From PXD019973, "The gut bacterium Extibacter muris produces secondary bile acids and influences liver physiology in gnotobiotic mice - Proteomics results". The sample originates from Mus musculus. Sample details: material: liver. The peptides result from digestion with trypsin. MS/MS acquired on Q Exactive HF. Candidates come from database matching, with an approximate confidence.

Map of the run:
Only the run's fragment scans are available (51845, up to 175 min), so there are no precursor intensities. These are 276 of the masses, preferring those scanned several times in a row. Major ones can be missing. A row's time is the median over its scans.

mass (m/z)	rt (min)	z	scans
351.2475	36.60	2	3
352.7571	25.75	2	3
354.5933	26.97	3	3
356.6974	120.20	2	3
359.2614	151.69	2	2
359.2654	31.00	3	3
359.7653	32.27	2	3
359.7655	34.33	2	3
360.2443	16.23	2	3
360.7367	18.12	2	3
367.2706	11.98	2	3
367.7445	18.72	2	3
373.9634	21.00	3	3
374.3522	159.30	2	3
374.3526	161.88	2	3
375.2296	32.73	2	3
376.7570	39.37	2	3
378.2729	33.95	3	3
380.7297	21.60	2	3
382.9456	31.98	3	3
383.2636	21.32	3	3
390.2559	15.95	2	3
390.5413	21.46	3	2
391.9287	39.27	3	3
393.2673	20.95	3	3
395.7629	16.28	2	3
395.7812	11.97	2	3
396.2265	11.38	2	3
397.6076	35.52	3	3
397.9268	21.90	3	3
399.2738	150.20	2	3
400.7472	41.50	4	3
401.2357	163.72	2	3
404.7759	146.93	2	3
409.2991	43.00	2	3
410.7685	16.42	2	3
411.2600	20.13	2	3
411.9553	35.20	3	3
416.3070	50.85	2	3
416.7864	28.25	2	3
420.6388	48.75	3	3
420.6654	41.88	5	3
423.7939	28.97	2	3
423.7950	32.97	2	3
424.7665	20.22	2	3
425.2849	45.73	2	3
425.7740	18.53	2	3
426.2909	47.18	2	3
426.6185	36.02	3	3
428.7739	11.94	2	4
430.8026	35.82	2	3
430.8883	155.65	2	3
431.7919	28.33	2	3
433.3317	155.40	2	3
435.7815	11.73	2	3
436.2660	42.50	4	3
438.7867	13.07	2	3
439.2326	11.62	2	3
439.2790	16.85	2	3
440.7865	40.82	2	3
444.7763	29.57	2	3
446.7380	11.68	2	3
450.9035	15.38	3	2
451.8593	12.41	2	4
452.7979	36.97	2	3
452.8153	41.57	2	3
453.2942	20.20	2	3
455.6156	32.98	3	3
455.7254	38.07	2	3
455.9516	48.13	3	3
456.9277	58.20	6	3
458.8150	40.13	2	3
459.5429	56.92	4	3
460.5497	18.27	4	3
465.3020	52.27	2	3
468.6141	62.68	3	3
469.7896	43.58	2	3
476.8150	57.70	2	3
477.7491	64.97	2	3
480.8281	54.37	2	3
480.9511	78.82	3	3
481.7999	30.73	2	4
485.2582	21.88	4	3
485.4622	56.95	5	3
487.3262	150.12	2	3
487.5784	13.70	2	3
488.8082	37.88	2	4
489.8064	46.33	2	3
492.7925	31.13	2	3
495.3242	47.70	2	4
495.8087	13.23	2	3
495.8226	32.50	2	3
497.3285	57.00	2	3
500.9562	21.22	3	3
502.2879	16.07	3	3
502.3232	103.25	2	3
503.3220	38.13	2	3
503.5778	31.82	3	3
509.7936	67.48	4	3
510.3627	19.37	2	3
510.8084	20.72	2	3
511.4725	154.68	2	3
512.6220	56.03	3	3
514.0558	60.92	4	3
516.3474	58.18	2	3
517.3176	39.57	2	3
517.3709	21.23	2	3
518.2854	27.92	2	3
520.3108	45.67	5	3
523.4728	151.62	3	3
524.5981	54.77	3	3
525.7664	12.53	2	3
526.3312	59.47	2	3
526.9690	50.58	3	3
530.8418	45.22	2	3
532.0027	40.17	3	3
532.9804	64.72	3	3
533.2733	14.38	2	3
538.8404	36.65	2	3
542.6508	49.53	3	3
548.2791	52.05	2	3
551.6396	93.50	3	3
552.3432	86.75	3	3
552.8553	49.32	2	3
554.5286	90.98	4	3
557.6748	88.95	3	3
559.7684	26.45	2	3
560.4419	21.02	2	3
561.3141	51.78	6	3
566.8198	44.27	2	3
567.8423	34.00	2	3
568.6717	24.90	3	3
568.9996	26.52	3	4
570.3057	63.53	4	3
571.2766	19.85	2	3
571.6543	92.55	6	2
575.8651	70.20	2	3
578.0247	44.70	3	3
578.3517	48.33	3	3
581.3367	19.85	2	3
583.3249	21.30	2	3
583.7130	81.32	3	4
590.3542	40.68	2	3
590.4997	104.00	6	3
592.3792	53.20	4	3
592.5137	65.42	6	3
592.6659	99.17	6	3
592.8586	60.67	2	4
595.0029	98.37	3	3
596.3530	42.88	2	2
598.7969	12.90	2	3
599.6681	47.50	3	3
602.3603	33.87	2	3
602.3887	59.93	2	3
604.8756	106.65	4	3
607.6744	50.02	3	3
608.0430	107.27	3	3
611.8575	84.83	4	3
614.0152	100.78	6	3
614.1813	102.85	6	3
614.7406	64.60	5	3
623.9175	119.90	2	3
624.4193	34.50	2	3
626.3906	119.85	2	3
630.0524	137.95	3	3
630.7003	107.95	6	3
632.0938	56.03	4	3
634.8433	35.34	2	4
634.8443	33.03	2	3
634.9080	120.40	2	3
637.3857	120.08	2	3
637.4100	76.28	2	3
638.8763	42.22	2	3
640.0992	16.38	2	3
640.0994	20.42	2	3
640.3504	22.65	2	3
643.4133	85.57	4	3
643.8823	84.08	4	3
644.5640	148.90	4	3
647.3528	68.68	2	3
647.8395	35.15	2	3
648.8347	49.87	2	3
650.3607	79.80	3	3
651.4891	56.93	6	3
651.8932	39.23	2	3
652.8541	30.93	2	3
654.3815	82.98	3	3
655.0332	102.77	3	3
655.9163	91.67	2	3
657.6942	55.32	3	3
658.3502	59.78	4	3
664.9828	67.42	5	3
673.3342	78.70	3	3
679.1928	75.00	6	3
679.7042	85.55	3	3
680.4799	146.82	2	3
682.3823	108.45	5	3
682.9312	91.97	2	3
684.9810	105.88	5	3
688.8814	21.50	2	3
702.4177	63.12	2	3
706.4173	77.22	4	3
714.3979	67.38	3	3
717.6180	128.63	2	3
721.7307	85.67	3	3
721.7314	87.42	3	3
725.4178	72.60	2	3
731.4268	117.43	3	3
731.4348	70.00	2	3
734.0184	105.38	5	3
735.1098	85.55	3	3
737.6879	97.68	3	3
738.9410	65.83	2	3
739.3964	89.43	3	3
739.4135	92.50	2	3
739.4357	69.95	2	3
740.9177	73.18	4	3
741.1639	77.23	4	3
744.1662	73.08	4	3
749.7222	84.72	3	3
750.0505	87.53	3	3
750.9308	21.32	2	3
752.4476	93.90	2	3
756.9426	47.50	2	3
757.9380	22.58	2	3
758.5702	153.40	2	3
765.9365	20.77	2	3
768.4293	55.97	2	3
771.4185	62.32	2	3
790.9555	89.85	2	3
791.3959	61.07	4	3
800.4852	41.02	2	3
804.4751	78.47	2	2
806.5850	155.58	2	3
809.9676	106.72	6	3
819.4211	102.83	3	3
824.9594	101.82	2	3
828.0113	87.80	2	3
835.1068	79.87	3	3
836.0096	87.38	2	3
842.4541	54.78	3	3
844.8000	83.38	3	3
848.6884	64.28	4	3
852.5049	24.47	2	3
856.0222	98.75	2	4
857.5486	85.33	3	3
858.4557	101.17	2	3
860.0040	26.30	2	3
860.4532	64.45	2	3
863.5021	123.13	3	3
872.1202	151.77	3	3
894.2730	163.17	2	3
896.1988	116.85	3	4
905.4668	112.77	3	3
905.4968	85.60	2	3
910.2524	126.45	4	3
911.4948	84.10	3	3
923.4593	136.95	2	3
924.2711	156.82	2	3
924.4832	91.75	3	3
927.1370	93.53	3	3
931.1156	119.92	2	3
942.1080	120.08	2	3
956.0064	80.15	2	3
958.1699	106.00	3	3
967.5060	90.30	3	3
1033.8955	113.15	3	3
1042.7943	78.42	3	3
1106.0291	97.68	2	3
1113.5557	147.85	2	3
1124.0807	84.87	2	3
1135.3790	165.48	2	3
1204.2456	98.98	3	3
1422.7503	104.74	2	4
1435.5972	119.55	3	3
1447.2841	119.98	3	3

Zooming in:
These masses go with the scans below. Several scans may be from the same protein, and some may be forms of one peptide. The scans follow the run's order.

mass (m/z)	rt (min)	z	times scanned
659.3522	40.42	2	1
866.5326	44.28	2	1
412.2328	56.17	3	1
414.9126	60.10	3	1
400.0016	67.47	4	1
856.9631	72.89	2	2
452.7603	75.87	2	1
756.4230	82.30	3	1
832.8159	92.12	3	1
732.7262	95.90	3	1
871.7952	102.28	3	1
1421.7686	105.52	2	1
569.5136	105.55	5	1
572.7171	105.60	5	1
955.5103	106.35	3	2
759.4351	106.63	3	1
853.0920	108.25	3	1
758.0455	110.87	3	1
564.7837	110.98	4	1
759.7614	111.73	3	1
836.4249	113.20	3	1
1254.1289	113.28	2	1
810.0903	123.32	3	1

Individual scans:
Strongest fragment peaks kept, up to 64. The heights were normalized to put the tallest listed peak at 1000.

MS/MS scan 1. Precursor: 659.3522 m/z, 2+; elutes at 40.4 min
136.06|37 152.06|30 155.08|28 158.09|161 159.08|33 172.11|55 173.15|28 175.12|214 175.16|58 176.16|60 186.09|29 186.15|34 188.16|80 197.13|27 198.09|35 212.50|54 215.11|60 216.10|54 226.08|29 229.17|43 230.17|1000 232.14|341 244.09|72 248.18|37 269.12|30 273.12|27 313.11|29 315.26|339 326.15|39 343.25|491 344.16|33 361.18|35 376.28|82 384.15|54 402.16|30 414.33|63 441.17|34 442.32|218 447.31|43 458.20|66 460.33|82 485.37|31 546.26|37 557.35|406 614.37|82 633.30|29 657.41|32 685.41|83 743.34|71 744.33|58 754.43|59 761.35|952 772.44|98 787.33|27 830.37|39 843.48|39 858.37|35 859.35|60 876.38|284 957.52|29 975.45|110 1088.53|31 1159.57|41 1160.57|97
Leading candidate: [TMT6plex]-LVN[Deamidated]GASANEGR (prob. 99%)
Peaks accounted for:
mz,ion
158.09,y(1)-NH3
159.08,AS internal
175.12,y(1)
186.09,AN internal
198.09,GAS-H2O internal
215.11,y(2)-NH3
216.10,GAS internal
226.08,NE-H2O internal
230.17,whole tag
232.14,y(2)
244.09,NE internal
273.12,SAN internal
315.26,a(1)
343.25,b(1)
344.16,y(3)-NH3
361.18,y(3)
402.16,SANE internal
414.33,a(2)
442.32,b(2)
458.20,y(4)-NH3
546.26,y(5)
557.35,b(3)
614.37,b(4)
633.30,y(6)
657.41,a(5)
685.41,b(5)
743.34,y(8)-H2O
744.33,y(8)-NH3
754.43,b(6)-H2O
761.35,y(8)
772.44,b(6)
843.48,b(7)
858.37,y(9)-H2O
859.35,y(9)-NH3
876.38,y(9)
957.52,b(8)
975.45,y(10)

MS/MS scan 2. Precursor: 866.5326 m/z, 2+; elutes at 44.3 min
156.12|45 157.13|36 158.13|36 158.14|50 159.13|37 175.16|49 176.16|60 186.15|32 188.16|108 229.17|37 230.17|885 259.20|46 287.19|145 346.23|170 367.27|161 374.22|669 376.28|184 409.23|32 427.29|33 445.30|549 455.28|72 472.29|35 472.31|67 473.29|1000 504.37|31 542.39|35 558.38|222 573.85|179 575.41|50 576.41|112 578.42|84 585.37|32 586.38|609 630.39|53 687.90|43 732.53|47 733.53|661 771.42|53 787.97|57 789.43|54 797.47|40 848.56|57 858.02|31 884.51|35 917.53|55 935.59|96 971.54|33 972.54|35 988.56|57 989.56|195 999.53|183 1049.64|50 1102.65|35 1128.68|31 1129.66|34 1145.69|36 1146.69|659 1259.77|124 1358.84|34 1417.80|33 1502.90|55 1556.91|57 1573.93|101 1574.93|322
Leading candidate: [TMT6plex]-GSVLPNSDK[TMT6plex]K[TMT6plex] (prob. 99%)
Peaks accounted for:
mz,ion
230.17,whole tag
259.20,a(1)
287.19,b(1)
346.23,a(2)
374.22,b(2)
376.28,y(1)
445.30,a(3)
455.28,b(3)-H2O
473.29,b(3)
558.38,a(4)
573.85,y(6)++
586.38,b(4)
630.39,y(7)++
733.53,y(2)
771.42,PNSDK[TMT6plex] internal
797.47,b(6)
848.56,y(3)
858.02,p-NH3++
884.51,b(7)
935.59,y(4)
971.54,a(8)
972.54,a(8) 13C
999.53,b(8)
1049.64,y(5)
1128.68,y(6)-H2O
1129.66,y(6)-NH3
1146.69,y(6)
1259.77,y(7)
1358.84,y(8)

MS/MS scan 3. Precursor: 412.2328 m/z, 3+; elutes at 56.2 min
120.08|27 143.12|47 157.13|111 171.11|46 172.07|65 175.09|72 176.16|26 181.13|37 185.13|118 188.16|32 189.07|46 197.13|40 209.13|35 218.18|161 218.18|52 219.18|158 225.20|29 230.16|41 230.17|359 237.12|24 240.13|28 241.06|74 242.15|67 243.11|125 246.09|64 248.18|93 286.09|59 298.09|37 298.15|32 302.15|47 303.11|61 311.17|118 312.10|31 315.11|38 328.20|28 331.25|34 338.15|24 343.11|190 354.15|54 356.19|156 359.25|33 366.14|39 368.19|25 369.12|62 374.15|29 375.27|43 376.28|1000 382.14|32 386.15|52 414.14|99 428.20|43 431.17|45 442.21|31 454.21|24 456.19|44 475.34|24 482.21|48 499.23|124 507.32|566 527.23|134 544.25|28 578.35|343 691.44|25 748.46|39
Leading candidate: IAGNMGLAMK[TMT6plex] (prob. 99%)
Peaks accounted for:
mz,ion
143.12,GL-CO internal
157.13,a(2)
171.11,GL internal
172.07,GN internal
185.13,b(2)
189.07,MG internal
230.17,whole tag
242.15,b(3)
243.11,AGN internal
246.09,NM internal
302.15,MGL internal
303.11,GNM internal
328.20,a(4)
356.19,b(4)
359.25,y(1)-NH3
374.15,AGNM internal
376.28,y(1)
507.32,y(2)
527.23,b(6)-NH3
544.25,b(6)
578.35,y(3)
691.44,y(4)
748.46,y(5)

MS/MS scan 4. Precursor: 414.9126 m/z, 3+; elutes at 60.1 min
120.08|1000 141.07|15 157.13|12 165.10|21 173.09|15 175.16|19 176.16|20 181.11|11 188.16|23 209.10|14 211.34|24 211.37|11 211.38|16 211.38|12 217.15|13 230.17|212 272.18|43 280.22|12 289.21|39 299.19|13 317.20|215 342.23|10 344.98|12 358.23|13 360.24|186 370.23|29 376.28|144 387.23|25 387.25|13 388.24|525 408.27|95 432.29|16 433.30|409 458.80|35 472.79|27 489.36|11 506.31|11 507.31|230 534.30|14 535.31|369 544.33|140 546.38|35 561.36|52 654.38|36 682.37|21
Leading candidate: [TMT6plex]-SAFFQGK[TMT6plex] (prob. 99%)
Peaks accounted for:
mz,ion
120.08,Imm-F
217.15,y(2)++
230.17,whole tag
289.21,a(1)
317.20,b(1)
360.24,a(2)
370.23,b(2)-H2O
376.28,y(1)
388.24,b(2)
433.30,y(2)
507.31,a(3)
535.31,b(3)
544.33,y(3)-NH3
561.36,y(3)
654.38,a(4)
682.37,b(4)

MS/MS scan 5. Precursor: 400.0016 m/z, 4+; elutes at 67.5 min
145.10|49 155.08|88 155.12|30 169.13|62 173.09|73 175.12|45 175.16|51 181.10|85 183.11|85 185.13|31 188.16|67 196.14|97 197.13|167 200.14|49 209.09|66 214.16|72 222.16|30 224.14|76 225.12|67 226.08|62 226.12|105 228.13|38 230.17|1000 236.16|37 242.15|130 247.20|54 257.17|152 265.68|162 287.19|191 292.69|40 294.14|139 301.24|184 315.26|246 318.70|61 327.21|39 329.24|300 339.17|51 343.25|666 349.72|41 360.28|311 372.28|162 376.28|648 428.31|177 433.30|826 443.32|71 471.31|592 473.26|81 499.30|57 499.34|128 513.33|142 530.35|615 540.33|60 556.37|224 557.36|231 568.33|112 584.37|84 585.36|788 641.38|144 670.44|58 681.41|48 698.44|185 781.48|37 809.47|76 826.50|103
Leading candidate: [TMT6plex]-LQNLQLQPGK[TMT6plex] (prob. 99%)
Peaks accounted for:
mz,ion
155.08,PG internal
200.14,NL-CO internal
214.16,LQ-CO internal
226.12,QP internal
228.13,NL internal
230.17,whole tag
242.15,LQ internal
265.68,y(3)++
315.26,a(1)
343.25,b(1)
376.28,y(1)
433.30,y(2)
443.32,a(2)
471.31,b(2)
530.35,y(3)
557.36,a(3)
568.33,b(3)-NH3
585.36,b(3)
641.38,y(4)-NH3
670.44,a(4)
681.41,b(4)-NH3
698.44,b(4)
809.47,b(5)-NH3
826.50,b(5)

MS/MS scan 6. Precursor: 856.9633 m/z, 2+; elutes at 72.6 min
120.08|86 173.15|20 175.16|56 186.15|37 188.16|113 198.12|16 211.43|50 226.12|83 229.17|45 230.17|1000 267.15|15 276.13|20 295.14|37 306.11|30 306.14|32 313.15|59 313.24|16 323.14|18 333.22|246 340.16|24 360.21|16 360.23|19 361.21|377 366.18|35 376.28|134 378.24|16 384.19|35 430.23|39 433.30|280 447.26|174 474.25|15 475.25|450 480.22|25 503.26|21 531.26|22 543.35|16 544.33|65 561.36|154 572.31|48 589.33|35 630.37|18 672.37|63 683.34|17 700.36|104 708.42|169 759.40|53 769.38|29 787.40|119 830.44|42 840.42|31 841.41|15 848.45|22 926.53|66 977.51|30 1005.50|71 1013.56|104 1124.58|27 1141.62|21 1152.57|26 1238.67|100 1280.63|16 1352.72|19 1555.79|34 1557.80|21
Compared with scan 4, this peptide measures about 470.20 Da heavier. Shared peaks include scan 4's y(1), y(2) and y(3). Moved by the same mass: that scan's b(1) to 787.40 (b(5) here), b(3) to 1005.50 (b(7) here), b(4) to 1152.57 (b(8) here).
Leading candidate: [TMT6plex]-MNPQSAFFQGK[TMT6plex] (prob. 99%)
Peaks accounted for:
mz,ion
120.08,Imm-F
198.12,PQ-CO internal
226.12,PQ internal
230.17,whole tag
276.13,FQ internal
295.14,PQS-H2O internal
306.14,SAF internal
313.15,PQS internal
333.22,a(1)
340.16,NPQ internal
361.21,b(1)
376.28,y(1)
384.19,PQSA internal
433.30,y(2)
447.26,a(2)
475.25,b(2)
531.26,PQSAF internal
543.35,y(3)-H2O
544.33,y(3)-NH3
561.36,y(3)
572.31,b(3)
672.37,a(4)
683.34,b(4)-NH3
700.36,b(4)
708.42,y(4)
759.40,a(5)
769.38,b(5)-H2O
787.40,b(5)
840.42,b(6)-H2O
841.41,b(6)-NH3
848.45,p-NH3++
926.53,y(6)
977.51,a(7)
1005.50,b(7)
1013.56,y(7)
1124.58,y(8)-NH3
1141.62,y(8)
1152.57,b(8)
1238.67,y(9)
1280.63,b(9)
1352.72,y(10)

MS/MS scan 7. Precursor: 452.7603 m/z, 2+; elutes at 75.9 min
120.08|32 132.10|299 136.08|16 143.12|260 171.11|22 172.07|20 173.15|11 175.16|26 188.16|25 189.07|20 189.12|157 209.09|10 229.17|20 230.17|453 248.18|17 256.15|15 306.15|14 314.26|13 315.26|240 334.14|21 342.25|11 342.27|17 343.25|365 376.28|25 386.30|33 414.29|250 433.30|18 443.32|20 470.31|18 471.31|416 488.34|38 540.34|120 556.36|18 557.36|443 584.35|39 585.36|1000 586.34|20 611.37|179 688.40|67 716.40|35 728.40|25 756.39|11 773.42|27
Leading candidate: [TMT6plex]-IAGNMGL (prob. 98%)
Peaks accounted for:
mz,ion
132.10,y(1)
171.11,y(2)-H2O
172.07,GN internal
189.07,MG internal
189.12,y(2)
230.17,whole tag
315.26,a(1)
343.25,b(1)
386.30,a(2)
414.29,b(2)
443.32,a(3)
471.31,b(3)
557.36,a(4)
585.36,b(4)
688.40,a(5)
716.40,b(5)
756.39,b(6)-NH3
773.42,b(6)

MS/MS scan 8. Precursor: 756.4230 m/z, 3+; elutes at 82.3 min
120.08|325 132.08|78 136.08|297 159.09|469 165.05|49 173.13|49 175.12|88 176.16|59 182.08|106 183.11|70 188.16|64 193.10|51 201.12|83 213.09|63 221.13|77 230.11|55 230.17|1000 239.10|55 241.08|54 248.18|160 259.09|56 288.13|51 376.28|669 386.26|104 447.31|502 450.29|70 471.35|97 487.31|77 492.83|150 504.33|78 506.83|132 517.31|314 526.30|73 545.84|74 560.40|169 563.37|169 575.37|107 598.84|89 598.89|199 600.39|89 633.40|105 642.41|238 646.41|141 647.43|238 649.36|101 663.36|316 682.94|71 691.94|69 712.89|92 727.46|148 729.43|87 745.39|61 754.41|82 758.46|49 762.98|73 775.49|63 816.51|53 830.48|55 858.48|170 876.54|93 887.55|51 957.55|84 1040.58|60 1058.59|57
Leading candidate: LK[TMT6plex]EEEVTFWTQSLAK[TMT6plex] (prob. 90%)
Peaks accounted for:
mz,ion
120.08,Imm-F
159.09,Imm-W
230.17,whole tag
376.28,y(1)
447.31,y(2)
471.35,b(2)
560.40,y(3)
600.39,b(3)
647.43,y(4)
729.43,b(4)
745.39,K[TMT6plex]EEE internal
758.46,y(5)-NH3
775.49,y(5)
830.48,a(5)
858.48,b(5)
876.54,y(6)
957.55,b(6)
1040.58,b(7)-H2O
1058.59,b(7)

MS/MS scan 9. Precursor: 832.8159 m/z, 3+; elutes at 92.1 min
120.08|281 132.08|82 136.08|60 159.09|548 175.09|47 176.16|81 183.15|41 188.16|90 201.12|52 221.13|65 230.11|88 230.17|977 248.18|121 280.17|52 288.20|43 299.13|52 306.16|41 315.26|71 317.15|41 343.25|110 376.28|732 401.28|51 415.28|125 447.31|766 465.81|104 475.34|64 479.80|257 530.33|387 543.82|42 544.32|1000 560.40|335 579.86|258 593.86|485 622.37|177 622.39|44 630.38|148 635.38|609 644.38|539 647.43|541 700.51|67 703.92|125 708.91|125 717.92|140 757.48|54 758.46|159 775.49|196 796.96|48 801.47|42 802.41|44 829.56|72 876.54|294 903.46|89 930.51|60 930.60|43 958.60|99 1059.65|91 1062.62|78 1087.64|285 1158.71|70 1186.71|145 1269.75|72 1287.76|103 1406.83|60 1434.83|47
Relative to scan 8, this peptide measures about 229.18 Da heavier. Recurring here: scan 8's y(1), y(2), y(3), y(4), y(5) and y(6). Shifted by that mass: scan 8's b(2) to 700.51, b(3) to 829.56, b(4) to 958.60, b(5) to 1087.64, b(6) to 1186.71.
Leading candidate: [TMT6plex]-LK[TMT6plex]EEEVTFWTQSLAK[TMT6plex] (prob. 99%)
Peaks accounted for:
mz,ion
120.08,Imm-F
159.09,Imm-W
201.12,VT internal
230.11,TQ internal
230.17,whole tag
299.13,TQS-H2O internal
315.26,a(1)
317.15,TQS internal
343.25,b(1)
376.28,y(1)
415.28,b(3)++
447.31,y(2)
479.80,b(4)++
544.32,b(5)++
560.40,y(3)
593.86,b(6)++
635.38,b(7)-H2O++
644.38,b(7)++
647.43,y(4)
700.51,b(2)
708.91,b(8)-H2O++
717.92,b(8)++
757.48,y(5)-H2O
758.46,y(5)-NH3
775.49,y(5)
829.56,b(3)
876.54,y(6)
930.60,a(4)
958.60,b(4)
1059.65,a(5)
1062.62,y(7)
1087.64,b(5)
1158.71,a(6)
1186.71,b(6)
1269.75,b(7)-H2O
1287.76,b(7)
1406.83,a(8)
1434.83,b(8)

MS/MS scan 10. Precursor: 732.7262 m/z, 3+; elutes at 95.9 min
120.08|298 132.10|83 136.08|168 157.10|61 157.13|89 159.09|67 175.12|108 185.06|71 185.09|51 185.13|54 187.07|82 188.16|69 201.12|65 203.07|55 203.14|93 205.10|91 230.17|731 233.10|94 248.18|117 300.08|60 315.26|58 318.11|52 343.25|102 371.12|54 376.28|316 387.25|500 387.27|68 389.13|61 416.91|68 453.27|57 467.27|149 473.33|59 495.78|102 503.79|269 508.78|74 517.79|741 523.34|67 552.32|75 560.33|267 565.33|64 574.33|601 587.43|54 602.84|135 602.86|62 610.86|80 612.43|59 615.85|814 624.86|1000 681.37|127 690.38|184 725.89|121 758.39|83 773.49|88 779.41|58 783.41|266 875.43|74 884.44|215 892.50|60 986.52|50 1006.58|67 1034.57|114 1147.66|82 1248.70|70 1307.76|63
Leading candidate: [TMT6plex]-K[TMT6plex]ADC[Carbamidomethyl]TITMADSDLLAL (prob. 99%)
Peaks accounted for:
mz,ion
132.10,y(1)
185.06,DS-H2O internal
185.13,y(2)-H2O
187.07,AD internal
203.07,DS internal
203.14,y(2)
205.10,TM-CO internal
230.17,whole tag
233.10,TM internal
318.11,MAD internal
387.25,b(3)++
389.13,ADSD internal
467.27,b(4)++
508.78,b(5)-H2O++
517.79,b(5)++
565.33,b(6)-H2O++
574.33,b(6)++
587.43,b(1)
615.85,b(7)-H2O++
624.86,b(7)++
681.37,b(8)-H2O++
690.38,b(8)++
725.89,b(9)++
773.49,b(3)
783.41,b(10)++
875.43,b(12)-H2O++
884.44,b(12)++
1006.58,a(5)
1034.57,b(5)
1147.66,b(6)
1248.70,b(7)

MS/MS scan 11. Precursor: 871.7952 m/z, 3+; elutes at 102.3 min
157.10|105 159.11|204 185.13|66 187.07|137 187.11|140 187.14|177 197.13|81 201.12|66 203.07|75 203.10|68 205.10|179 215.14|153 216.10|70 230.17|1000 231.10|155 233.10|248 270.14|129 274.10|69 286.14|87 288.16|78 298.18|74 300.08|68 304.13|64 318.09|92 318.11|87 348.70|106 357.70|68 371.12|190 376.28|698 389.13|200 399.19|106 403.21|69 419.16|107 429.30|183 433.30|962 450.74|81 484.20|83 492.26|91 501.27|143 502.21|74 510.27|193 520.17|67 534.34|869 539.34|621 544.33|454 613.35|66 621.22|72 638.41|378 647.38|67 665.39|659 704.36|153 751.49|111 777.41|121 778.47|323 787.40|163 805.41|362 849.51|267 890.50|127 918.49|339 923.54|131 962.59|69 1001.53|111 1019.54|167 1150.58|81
Leading candidate: K[TMT6plex]ADC[Carbamidomethyl]TITMADSDLLALMTGK[TMT6plex] (prob. 98%)
Peaks accounted for:
mz,ion
185.13,LA internal
187.07,AD internal
187.14,TI-CO internal
197.13,TI-H2O internal
203.07,DS internal
205.10,TM-CO internal
215.14,TI internal
230.17,whole tag
233.10,TM internal
274.10,ADS internal
300.08,DSD-H2O internal
304.13,TMA internal
318.09,DSD internal
318.11,MAD internal
376.28,y(1)
389.13,ADSD internal
403.21,b(5)++
419.16,TMAD internal
429.30,b(2)
433.30,y(2)
450.74,b(6)-H2O++
501.27,b(7)-H2O++
510.27,b(7)++
534.34,y(3)
544.33,b(3)
647.38,y(4)-H2O
665.39,y(4)
704.36,b(4)
777.41,a(5)
778.47,y(5)
787.40,b(5)-H2O
805.41,b(5)
849.51,y(6)
890.50,a(6)
918.49,b(6)
962.59,y(7)
1001.53,b(7)-H2O
1019.54,b(7)
1150.58,b(8)

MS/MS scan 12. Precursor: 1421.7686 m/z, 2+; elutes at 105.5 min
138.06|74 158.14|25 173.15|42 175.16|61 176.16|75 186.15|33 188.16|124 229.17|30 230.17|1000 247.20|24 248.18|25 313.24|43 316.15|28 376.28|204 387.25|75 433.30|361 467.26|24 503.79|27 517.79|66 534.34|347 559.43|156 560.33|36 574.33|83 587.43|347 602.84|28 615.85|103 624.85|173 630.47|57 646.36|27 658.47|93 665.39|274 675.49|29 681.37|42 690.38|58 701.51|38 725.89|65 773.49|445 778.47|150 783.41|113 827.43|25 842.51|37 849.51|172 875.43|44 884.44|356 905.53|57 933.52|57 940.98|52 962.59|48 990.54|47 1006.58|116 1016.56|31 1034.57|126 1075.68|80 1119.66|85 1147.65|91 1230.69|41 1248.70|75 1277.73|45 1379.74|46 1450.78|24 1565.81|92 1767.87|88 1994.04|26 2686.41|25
Compared with scan 11, the neutral mass is about 229.16 Da heavier. Shared peaks include that scan's y(1), y(2), y(3), y(4), y(5), y(6) and y(7). Shifted by that mass: scan 11's b(2) to 658.47, b(3) to 773.49, b(4) to 933.52, b(5) to 1034.57, b(6) to 1147.65.
Leading candidate: [TMT6plex]-K[TMT6plex]ADC[Carbamidomethyl]TITMADSDLLALMTGK[TMT6plex] (prob. 99%)
Peaks accounted for:
mz,ion
230.17,whole tag
316.15,SDL internal
376.28,y(1)
433.30,y(2)
534.34,y(3)
559.43,a(1)
587.43,b(1)
630.47,a(2)
658.47,b(2)
665.39,y(4)
773.49,b(3)
778.47,y(5)
783.41,b(10)++
849.51,y(6)
875.43,b(12)-H2O++
884.44,b(12)++
905.53,a(4)
933.52,b(4)
940.98,b(13)++
962.59,y(7)
1006.58,a(5)
1016.56,b(5)-H2O
1034.57,b(5)
1075.68,y(8)
1119.66,a(6)
1147.65,b(6)
1230.69,b(7)-H2O
1248.70,b(7)
1277.73,y(10)
1379.74,b(8)
1450.78,b(9)
1565.81,b(10)
1767.87,b(12)
1994.04,b(14)

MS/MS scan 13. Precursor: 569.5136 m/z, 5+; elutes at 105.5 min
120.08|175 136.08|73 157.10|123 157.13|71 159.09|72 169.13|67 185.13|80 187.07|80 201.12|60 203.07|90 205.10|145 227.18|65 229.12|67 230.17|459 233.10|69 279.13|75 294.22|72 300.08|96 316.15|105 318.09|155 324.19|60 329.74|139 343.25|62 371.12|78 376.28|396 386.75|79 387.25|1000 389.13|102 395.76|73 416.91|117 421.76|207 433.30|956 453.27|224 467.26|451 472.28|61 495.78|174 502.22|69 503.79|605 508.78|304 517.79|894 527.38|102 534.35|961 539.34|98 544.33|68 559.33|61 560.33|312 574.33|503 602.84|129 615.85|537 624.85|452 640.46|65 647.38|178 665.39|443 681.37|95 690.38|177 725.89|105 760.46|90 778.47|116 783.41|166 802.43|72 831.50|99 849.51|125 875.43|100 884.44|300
Leading candidate: [TMT6plex]-K[TMT6plex]ADC[Carbamidomethyl]TITMADSDLLALMTGK[TMT6plex] at M+1 (prob. 99%)
Peaks accounted for:
mz,ion
157.13,LA-CO internal
185.13,LA internal
187.07,AD internal
201.12,DL-CO internal
203.07,DS internal
205.10,TM-CO internal
227.18,LL internal
229.12,DL internal
230.17,whole tag
233.10,TM internal
294.22,b(1)++
300.08,DSD-H2O internal
316.15,SDL internal
318.09,DSD internal
324.19,y(4)-H2O++
329.74,b(2)++
376.28,y(1)
387.25,b(3)++
389.13,ADSD internal
433.30,y(2)
467.26,b(4)++
508.78,b(5)-H2O++
517.79,b(5)++
534.35,y(3)
574.33,b(6)++
615.85,b(7)-H2O++
624.85,b(7)++
640.46,b(2)-H2O
647.38,y(4)-H2O
665.39,y(4)
681.37,b(8)-H2O++
690.38,b(8)++
725.89,b(9)++
760.46,y(5)-H2O
778.47,y(5)
783.41,b(10)++
831.50,y(6)-H2O
849.51,y(6)
875.43,b(12)-H2O++
884.44,b(12)++

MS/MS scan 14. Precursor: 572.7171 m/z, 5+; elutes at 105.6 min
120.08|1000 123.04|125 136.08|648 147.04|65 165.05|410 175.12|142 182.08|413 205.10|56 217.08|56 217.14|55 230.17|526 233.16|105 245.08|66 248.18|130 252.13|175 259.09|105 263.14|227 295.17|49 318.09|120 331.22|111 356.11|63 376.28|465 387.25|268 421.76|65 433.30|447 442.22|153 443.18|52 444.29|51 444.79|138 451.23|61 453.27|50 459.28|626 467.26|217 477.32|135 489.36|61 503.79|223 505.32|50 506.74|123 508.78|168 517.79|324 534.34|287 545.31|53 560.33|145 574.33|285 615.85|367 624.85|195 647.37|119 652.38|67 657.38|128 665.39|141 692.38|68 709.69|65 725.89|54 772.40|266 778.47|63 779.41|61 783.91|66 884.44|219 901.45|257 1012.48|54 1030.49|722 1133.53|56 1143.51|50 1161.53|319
Leading candidate: [TMT6plex]-K[TMT6plex]ADC[Carbamidomethyl]TITM[Oxidation]ADSDLLALMTGK[TMT6plex] at M+1 (prob. 85%)
Peaks accounted for:
mz,ion
230.17,whole tag
318.09,DSD internal
376.28,y(1)
387.25,b(3)++
433.30,y(2)
467.26,b(4)++
508.78,b(5)-H2O++
517.79,b(5)++
534.34,y(3)
574.33,b(6)++
615.85,b(7)-H2O++
624.85,b(7)++
647.37,y(4)-H2O
665.39,y(4)
778.47,y(5)

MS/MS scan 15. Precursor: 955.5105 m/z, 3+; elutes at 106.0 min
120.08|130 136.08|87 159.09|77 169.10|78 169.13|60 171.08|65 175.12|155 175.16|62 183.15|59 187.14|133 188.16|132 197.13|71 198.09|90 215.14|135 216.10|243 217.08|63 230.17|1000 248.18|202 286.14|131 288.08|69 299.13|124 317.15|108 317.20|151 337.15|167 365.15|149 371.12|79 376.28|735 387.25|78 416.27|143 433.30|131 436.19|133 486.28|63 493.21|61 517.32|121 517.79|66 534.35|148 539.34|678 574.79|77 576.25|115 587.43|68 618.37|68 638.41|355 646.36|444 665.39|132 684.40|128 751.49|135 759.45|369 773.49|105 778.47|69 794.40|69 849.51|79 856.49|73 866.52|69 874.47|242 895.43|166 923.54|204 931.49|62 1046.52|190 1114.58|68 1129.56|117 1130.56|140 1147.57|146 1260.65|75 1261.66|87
Compared with scan 12, the neutral mass is about 21.99 Da heavier. Recurring here: that scan's b(1), b(3), y(1), y(2), y(3), y(4), y(5) and y(6). Shifted by that mass, divided by the ion's charge: that scan's b(10)++ to 794.40, b(12)++ to 895.43.
Leading candidate: [TMT6plex]-K[TMT6plex]ADC[Carbamidomethyl]TITMADSDLLALMTGK[TMT6plex], carrying a sodium ion in place of a proton (+21.982 Da) at an undetermined site (prob. 90%)
Peaks accounted for:
mz,ion
230.17,whole tag
376.28,y(1)
387.25,b(3)++
416.27,y(2)-NH3
433.30,y(2)
517.32,y(3)-NH3
517.79,b(5)++
534.35,y(3)
587.43,b(1)
665.39,y(4)
773.49,b(3)
778.47,y(5)
794.40,b(10)++
849.51,y(6)
895.43,b(12)++
1046.52,y(17)++

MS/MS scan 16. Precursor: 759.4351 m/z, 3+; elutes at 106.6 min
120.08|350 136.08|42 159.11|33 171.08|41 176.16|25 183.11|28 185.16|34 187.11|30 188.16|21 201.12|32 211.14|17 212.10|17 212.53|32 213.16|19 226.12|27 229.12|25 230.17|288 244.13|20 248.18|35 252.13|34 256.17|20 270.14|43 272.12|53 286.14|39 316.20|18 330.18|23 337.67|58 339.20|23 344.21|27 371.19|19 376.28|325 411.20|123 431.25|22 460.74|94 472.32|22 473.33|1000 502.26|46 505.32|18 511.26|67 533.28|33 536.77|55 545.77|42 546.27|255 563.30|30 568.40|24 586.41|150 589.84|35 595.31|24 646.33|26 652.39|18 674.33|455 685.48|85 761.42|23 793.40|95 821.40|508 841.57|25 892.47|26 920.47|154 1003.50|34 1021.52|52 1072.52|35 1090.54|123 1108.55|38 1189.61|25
Leading candidate: [TMT6plex]-NSDQFVTSVLDGVVLPK[TMT6plex] (prob. 99%)
Peaks accounted for:
mz,ion
120.08,Imm-F
159.11,SV-CO internal
183.11,VT-H2O internal
185.16,VL-CO internal
187.11,SV internal
201.12,VT internal
211.14,LP internal
213.16,VL internal
229.12,LD internal
230.17,whole tag
256.17,GVV internal
272.12,DGV internal
286.14,LDG internal
344.21,b(1)
371.19,DGVV internal
376.28,y(1)
431.25,b(2)
473.33,y(2)
546.27,b(3)
568.40,y(3)-H2O
586.41,y(3)
646.33,a(4)
674.33,b(4)
685.48,y(4)
793.40,a(5)
821.40,b(5)
841.57,y(6)
892.47,a(6)
920.47,b(6)
1003.50,b(7)-H2O
1021.52,b(7)
1090.54,b(8)-H2O
1108.55,b(8)
1189.61,b(9)-H2O

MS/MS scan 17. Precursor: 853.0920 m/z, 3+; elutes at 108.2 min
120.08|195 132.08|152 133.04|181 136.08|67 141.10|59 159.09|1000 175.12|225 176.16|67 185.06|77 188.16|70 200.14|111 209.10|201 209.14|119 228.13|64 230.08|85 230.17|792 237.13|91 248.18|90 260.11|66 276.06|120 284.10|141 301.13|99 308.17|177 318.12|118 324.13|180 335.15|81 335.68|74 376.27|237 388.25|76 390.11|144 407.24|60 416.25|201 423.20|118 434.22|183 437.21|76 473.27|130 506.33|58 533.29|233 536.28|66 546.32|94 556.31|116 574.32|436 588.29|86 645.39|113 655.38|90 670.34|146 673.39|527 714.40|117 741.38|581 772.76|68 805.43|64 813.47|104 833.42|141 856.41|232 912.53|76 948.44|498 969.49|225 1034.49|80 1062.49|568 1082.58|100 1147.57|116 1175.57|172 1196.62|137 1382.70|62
Leading candidate: [TMT6plex]-WGTVC[Carbamidomethyl]DNLWNLLDAHVVC[Carbamidomethyl]R (prob. 99%)
Peaks accounted for:
mz,ion
133.04,Imm-C(cam)
159.09,Imm-W
175.12,y(1)
200.14,NL-CO internal
209.10,AH internal
209.14,HV-CO internal
228.13,NL internal
230.08,DN internal
230.17,whole tag
237.13,HV internal
260.11,VC[Carbamidomethyl] internal
276.06,C[Carbamidomethyl]D internal
301.13,WN internal
308.17,AHV internal
318.12,y(2)-NH3
324.13,DAH internal
335.15,y(2)
335.68,y(5)++
388.25,a(1)
390.11,C[Carbamidomethyl]DN internal
407.24,AHVV internal
416.25,b(1)
423.20,DAHV internal
434.22,y(3)
437.21,LDAH internal
473.27,b(2)
533.29,y(4)
546.32,a(3)
556.31,b(3)-H2O
574.32,b(3)
645.39,a(4)
655.38,b(4)-H2O
670.34,y(5)
673.39,b(4)
741.38,y(6)
805.43,a(5)
833.42,b(5)
856.41,y(7)
948.44,b(6)
969.49,y(8)
1034.49,y(17)-NH3++
1062.49,b(7)
1082.58,y(9)
1147.57,a(8)
1175.57,b(8)
1196.62,y(10)
1382.70,y(11)

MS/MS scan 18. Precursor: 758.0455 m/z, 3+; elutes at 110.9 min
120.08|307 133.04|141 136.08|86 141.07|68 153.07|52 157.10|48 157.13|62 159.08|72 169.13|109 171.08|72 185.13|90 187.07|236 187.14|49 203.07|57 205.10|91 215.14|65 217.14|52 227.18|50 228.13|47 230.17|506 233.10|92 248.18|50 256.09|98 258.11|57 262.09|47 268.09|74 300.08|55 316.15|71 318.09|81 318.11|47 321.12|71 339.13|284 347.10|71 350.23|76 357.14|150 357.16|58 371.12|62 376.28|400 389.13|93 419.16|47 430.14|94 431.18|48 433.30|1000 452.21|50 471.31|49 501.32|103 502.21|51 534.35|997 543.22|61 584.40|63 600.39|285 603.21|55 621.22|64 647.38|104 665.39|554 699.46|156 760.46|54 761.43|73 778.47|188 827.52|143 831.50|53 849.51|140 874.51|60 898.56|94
Against scan 11, the neutral mass is about 341.25 Da lighter. The peaks in common include that scan's y(1), y(2), y(3), y(4), y(5) and y(6).
Leading candidate: ADC[Carbamidomethyl]TITM[Oxidation]ADSDLLALMTGK[TMT6plex] (prob. 65%)
Peaks accounted for:
mz,ion
133.04,Imm-C(cam)
157.13,LA-CO internal
159.08,a(2)
185.13,LA internal
187.07,b(2)
187.14,TI-CO internal
203.07,DS internal
205.10,MT-CO internal
215.14,TI internal
227.18,LL internal
230.17,whole tag
233.10,MT internal
262.09,C[Carbamidomethyl]T internal
300.08,DSD-H2O internal
316.15,SDL internal
318.09,DSD internal
347.10,b(3)
376.28,y(1)
389.13,ADSD internal
430.14,b(4)-H2O
431.18,DSDL internal
433.30,y(2)
534.35,y(3)
543.22,b(5)-H2O
647.38,y(4)-H2O
665.39,y(4)
760.46,y(5)-H2O
778.47,y(5)
831.50,y(6)-H2O
849.51,y(6)

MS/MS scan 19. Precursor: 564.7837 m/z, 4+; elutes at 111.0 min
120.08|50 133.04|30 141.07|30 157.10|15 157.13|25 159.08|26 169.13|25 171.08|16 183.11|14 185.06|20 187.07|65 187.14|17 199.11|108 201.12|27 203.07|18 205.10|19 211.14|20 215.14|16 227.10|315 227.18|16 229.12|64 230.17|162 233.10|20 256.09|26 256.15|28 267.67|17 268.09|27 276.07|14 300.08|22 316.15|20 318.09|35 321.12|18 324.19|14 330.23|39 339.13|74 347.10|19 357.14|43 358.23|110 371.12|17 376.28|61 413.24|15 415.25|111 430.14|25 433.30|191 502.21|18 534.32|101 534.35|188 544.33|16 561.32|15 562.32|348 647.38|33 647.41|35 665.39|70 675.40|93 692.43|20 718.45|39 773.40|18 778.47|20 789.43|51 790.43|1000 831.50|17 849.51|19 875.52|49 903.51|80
Compared with scan 11, the neutral mass is about 357.26 Da lighter. Shared peaks include that scan's y(1), y(2), y(3), y(4), y(5) and y(6). Moved by the same mass: scan 11's b(3) to 187.07 (b(2) here), b(4) to 347.10 (b(3) here).
Leading candidate: ADC[Carbamidomethyl]TITMADSDLLALMTGK[TMT6plex] (prob. 90%)
Peaks accounted for:
mz,ion
133.04,Imm-C(cam)
159.08,a(2)
187.07,b(2)
230.17,whole tag
324.19,y(4)-H2O++
347.10,b(3)
376.28,y(1)
430.14,b(4)-H2O
433.30,y(2)
534.35,y(3)
647.38,y(4)-H2O
665.39,y(4)
778.47,y(5)
831.50,y(6)-H2O
849.51,y(6)

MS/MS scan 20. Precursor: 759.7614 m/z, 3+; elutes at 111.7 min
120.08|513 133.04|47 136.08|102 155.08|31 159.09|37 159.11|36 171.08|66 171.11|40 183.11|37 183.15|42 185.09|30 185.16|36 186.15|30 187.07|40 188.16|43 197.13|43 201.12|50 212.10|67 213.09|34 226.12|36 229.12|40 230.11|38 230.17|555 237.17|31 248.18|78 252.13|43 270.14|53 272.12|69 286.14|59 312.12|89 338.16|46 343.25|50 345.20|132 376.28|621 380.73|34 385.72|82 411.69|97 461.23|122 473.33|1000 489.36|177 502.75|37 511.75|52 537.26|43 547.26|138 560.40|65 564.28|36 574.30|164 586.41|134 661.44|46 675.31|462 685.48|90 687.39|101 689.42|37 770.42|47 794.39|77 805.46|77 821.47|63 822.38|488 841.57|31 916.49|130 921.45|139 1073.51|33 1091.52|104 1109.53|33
Against scan 16, the neutral mass is about 0.98 Da heavier. The peaks in common include scan 16's y(1), y(2), y(3), y(4) and y(6). Moved by the same mass: that scan's b(1) to 345.20, b(3) to 547.26, b(4) to 675.31, b(5) to 822.38, b(6) to 921.45.
Leading candidate: [TMT6plex]-N[Deamidated]SDQFVTSVLDGVVLPK[TMT6plex] (prob. 99%)
Peaks accounted for:
mz,ion
120.08,Imm-F
183.11,VT-H2O internal
201.12,VT internal
229.12,LD internal
230.17,whole tag
237.17,y(2)++
272.12,DGV internal
286.14,LDG internal
345.20,b(1)
376.28,y(1)
473.33,y(2)
547.26,b(3)
586.41,y(3)
675.31,b(4)
685.48,y(4)
794.39,a(5)
822.38,b(5)
841.57,y(6)
921.45,b(6)
1091.52,b(8)-H2O
1109.53,b(8)

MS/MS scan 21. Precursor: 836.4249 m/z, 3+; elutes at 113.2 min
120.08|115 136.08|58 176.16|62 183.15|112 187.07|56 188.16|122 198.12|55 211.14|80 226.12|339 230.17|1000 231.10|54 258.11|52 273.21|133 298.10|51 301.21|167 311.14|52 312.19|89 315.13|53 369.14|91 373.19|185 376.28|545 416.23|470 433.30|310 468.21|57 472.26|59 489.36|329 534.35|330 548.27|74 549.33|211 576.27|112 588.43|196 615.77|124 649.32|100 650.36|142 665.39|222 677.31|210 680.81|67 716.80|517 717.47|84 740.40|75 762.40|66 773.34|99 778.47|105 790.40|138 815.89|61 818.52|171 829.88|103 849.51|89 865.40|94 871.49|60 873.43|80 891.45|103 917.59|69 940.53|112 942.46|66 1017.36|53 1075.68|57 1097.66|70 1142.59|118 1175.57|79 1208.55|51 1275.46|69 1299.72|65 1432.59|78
Against scan 19, the neutral mass is about 251.15 Da heavier. Shared peaks include that scan's y(1), y(2), y(3), y(4), y(5) and y(6).
Leading candidate: [TMT6plex]-ADC[Carbamidomethyl]TITMADSDLLALMTGK[TMT6plex] and a sodium ion in place of a proton (+21.982 Da), position not fixed by the fragments (prob. 90%)
Peaks accounted for:
mz,ion
230.17,whole tag
273.21,a(1)
301.21,b(1)
376.28,y(1)
416.23,b(2)
433.30,y(2)
534.35,y(3)
548.27,a(3)
576.27,b(3)
649.32,a(4)
650.36,y(10)++
665.39,y(4)
677.31,b(4)
762.40,a(5)
778.47,y(5)
790.40,b(5)
849.51,y(6)
873.43,b(6)-H2O
891.45,b(6)
1075.68,y(8)
1208.55,b(9)
1299.72,y(10)
1432.59,b(11)

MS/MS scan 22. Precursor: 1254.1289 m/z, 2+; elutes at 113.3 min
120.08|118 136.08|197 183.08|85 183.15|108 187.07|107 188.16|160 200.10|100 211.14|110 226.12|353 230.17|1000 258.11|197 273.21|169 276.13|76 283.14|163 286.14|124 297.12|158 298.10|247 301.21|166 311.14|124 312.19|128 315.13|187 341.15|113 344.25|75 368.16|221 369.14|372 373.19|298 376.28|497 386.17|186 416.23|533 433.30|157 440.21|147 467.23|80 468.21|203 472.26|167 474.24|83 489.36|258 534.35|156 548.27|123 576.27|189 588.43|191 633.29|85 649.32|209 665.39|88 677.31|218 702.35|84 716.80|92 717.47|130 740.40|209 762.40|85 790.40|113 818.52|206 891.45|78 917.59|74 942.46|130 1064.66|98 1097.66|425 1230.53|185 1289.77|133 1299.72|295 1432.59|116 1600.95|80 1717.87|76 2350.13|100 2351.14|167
Same neutral mass as scan 21, in a different charge state and at about the same time. Shared peaks include scan 21's b(5), b(6), b(11), y(1), y(2), y(3), y(4) and y(10).
Leading candidate: [TMT6plex]-ADC[Carbamidomethyl]TITMADSDLLALMTGK[TMT6plex], carrying a sodium ion in place of a proton (+21.982 Da) at an undetermined site (prob. 90%)
Peaks accounted for:
mz,ion
230.17,whole tag
273.21,a(1)
301.21,b(1)
376.28,y(1)
416.23,b(2)
433.30,y(2)
534.35,y(3)
548.27,a(3)
576.27,b(3)
649.32,a(4)
665.39,y(4)
677.31,b(4)
762.40,a(5)
790.40,b(5)
891.45,b(6)
1299.72,y(10)
1432.59,b(11)
1717.87,y(14)

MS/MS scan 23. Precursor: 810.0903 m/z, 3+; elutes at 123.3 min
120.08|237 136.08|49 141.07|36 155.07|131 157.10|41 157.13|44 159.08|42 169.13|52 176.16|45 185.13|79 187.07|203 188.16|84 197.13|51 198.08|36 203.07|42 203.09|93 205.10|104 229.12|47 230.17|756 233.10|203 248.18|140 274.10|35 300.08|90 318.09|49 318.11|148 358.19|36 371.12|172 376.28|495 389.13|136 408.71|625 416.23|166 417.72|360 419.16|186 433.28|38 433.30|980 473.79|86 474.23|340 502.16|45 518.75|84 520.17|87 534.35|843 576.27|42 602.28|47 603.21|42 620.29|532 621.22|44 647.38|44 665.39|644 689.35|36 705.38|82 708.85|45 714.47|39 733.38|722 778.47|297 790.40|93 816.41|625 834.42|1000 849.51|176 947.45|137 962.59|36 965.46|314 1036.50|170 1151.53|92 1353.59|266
Relative to scan 19, the neutral mass is about 172.14 Da heavier. Shared peaks include scan 19's y(1), y(2), y(3), y(4), y(5) and y(6).
Leading candidate: [TMT6plex]-ADCTITMADSDLLALMTGK[TMT6plex] (prob. 99%)
Peaks accounted for:
mz,ion
141.07,TG-H2O internal
157.13,LA-CO internal
159.08,TG internal
185.13,LA internal
187.07,AD internal
203.07,DS internal
203.09,MA internal
205.10,TM-CO internal
229.12,DL internal
230.17,whole tag
233.10,TM internal
274.10,ADS internal
300.08,DSD-H2O internal
318.09,DSD internal
318.11,MAD internal
376.28,y(1)
389.13,ADSD internal
416.23,b(2)
419.16,TMAD internal
433.30,y(2)
534.35,y(3)
602.28,b(4)-H2O
620.29,b(4)
647.38,y(4)-H2O
665.39,y(4)
705.38,a(5)
733.38,b(5)
778.47,y(5)
816.41,b(6)-H2O
834.42,b(6)
849.51,y(6)
947.45,b(7)-H2O
962.59,y(7)
965.46,b(7)
1036.50,b(8)
1151.53,b(9)
1353.59,b(11)

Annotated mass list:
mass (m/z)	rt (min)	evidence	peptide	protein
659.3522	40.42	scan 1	[TMT6plex]-LVN[Deamidated]GASANEGR	Lgals3bp
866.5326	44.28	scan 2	[TMT6plex]-GSVLPNSDK[TMT6plex]K[TMT6plex]	Scp2
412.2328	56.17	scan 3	IAGNMGLAMK[TMT6plex]	Scp2
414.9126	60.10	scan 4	[TMT6plex]-SAFFQGK[TMT6plex]	Scp2
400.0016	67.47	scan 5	[TMT6plex]-LQNLQLQPGK[TMT6plex]	Scp2
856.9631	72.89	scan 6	[TMT6plex]-MNPQSAFFQGK[TMT6plex]	Scp2
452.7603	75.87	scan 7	[TMT6plex]-IAGNMGL	Scp2
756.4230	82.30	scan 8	LK[TMT6plex]EEEVTFWTQSLAK[TMT6plex]	Ces1f
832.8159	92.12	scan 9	[TMT6plex]-LK[TMT6plex]EEEVTFWTQSLAK[TMT6plex]	Ces1f
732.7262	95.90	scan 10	[TMT6plex]-K[TMT6plex]ADC[Carbamidomethyl]TITMADSDLLAL	Scp2
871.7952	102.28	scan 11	K[TMT6plex]ADC[Carbamidomethyl]TITMADSDLLALMTGK[TMT6plex]	Scp2
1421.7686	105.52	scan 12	[TMT6plex]-K[TMT6plex]ADC[Carbamidomethyl]TITMADSDLLALMTGK[TMT6plex]	Scp2
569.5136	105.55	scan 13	[TMT6plex]-K[TMT6plex]ADC[Carbamidomethyl]TITMADSDLLALMTGK[TMT6plex] at M+1	Scp2
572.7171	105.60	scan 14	[TMT6plex]-K[TMT6plex]ADC[Carbamidomethyl]TITM[Oxidation]ADSDLLALMTGK[TMT6plex] at M+1	Scp2
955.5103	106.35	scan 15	[TMT6plex]-K[TMT6plex]ADC[Carbamidomethyl]TITMADSDLLALMTGK[TMT6plex] and a sodium ion in place of a proton (+21.982 Da), position not fixed by the fragments	Scp2
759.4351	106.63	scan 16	[TMT6plex]-NSDQFVTSVLDGVVLPK[TMT6plex]	Ces1f
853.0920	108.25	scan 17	[TMT6plex]-WGTVC[Carbamidomethyl]DNLWNLLDAHVVC[Carbamidomethyl]R	Lgals3bp
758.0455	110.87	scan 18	ADC[Carbamidomethyl]TITM[Oxidation]ADSDLLALMTGK[TMT6plex] (uncertain)	Scp2, if the peptide is right
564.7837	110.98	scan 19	ADC[Carbamidomethyl]TITMADSDLLALMTGK[TMT6plex]	Scp2
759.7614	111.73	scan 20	[TMT6plex]-N[Deamidated]SDQFVTSVLDGVVLPK[TMT6plex]	Ces1f
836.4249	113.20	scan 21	[TMT6plex]-ADC[Carbamidomethyl]TITMADSDLLALMTGK[TMT6plex] plus a sodium ion in place of a proton (+21.982 Da), site not determined	Scp2
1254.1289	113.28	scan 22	[TMT6plex]-ADC[Carbamidomethyl]TITMADSDLLALMTGK[TMT6plex] and a sodium ion in place of a proton (+21.982 Da), position not fixed by the fragments	Scp2
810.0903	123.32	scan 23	[TMT6plex]-ADCTITMADSDLLALMTGK[TMT6plex]	Scp2

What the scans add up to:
- Scans 1 and 17: 2 peptides of Galectin-3-binding protein (Lgals3bp, Q07797). These scans cover residues 26-36 and 45-63 of its 577 residues.
- Scans 2, 3, 4, 5, 6, 7, 10, 11, 12, 13, 14, 15, 19, 21, 22 and 23: 9 peptides of Sterol carrier protein 2 (Scp2, P32020). These scans cover residues 483-522 and 525-544 of its 547 residues. Scan 18 may belong here too.
- Scans 8, 9, 16 and 20: 2 peptides of Carboxylesterase 1F (Ces1f, Q91WU0). These scans cover residues 313-329 and 537-551 of its 561 residues.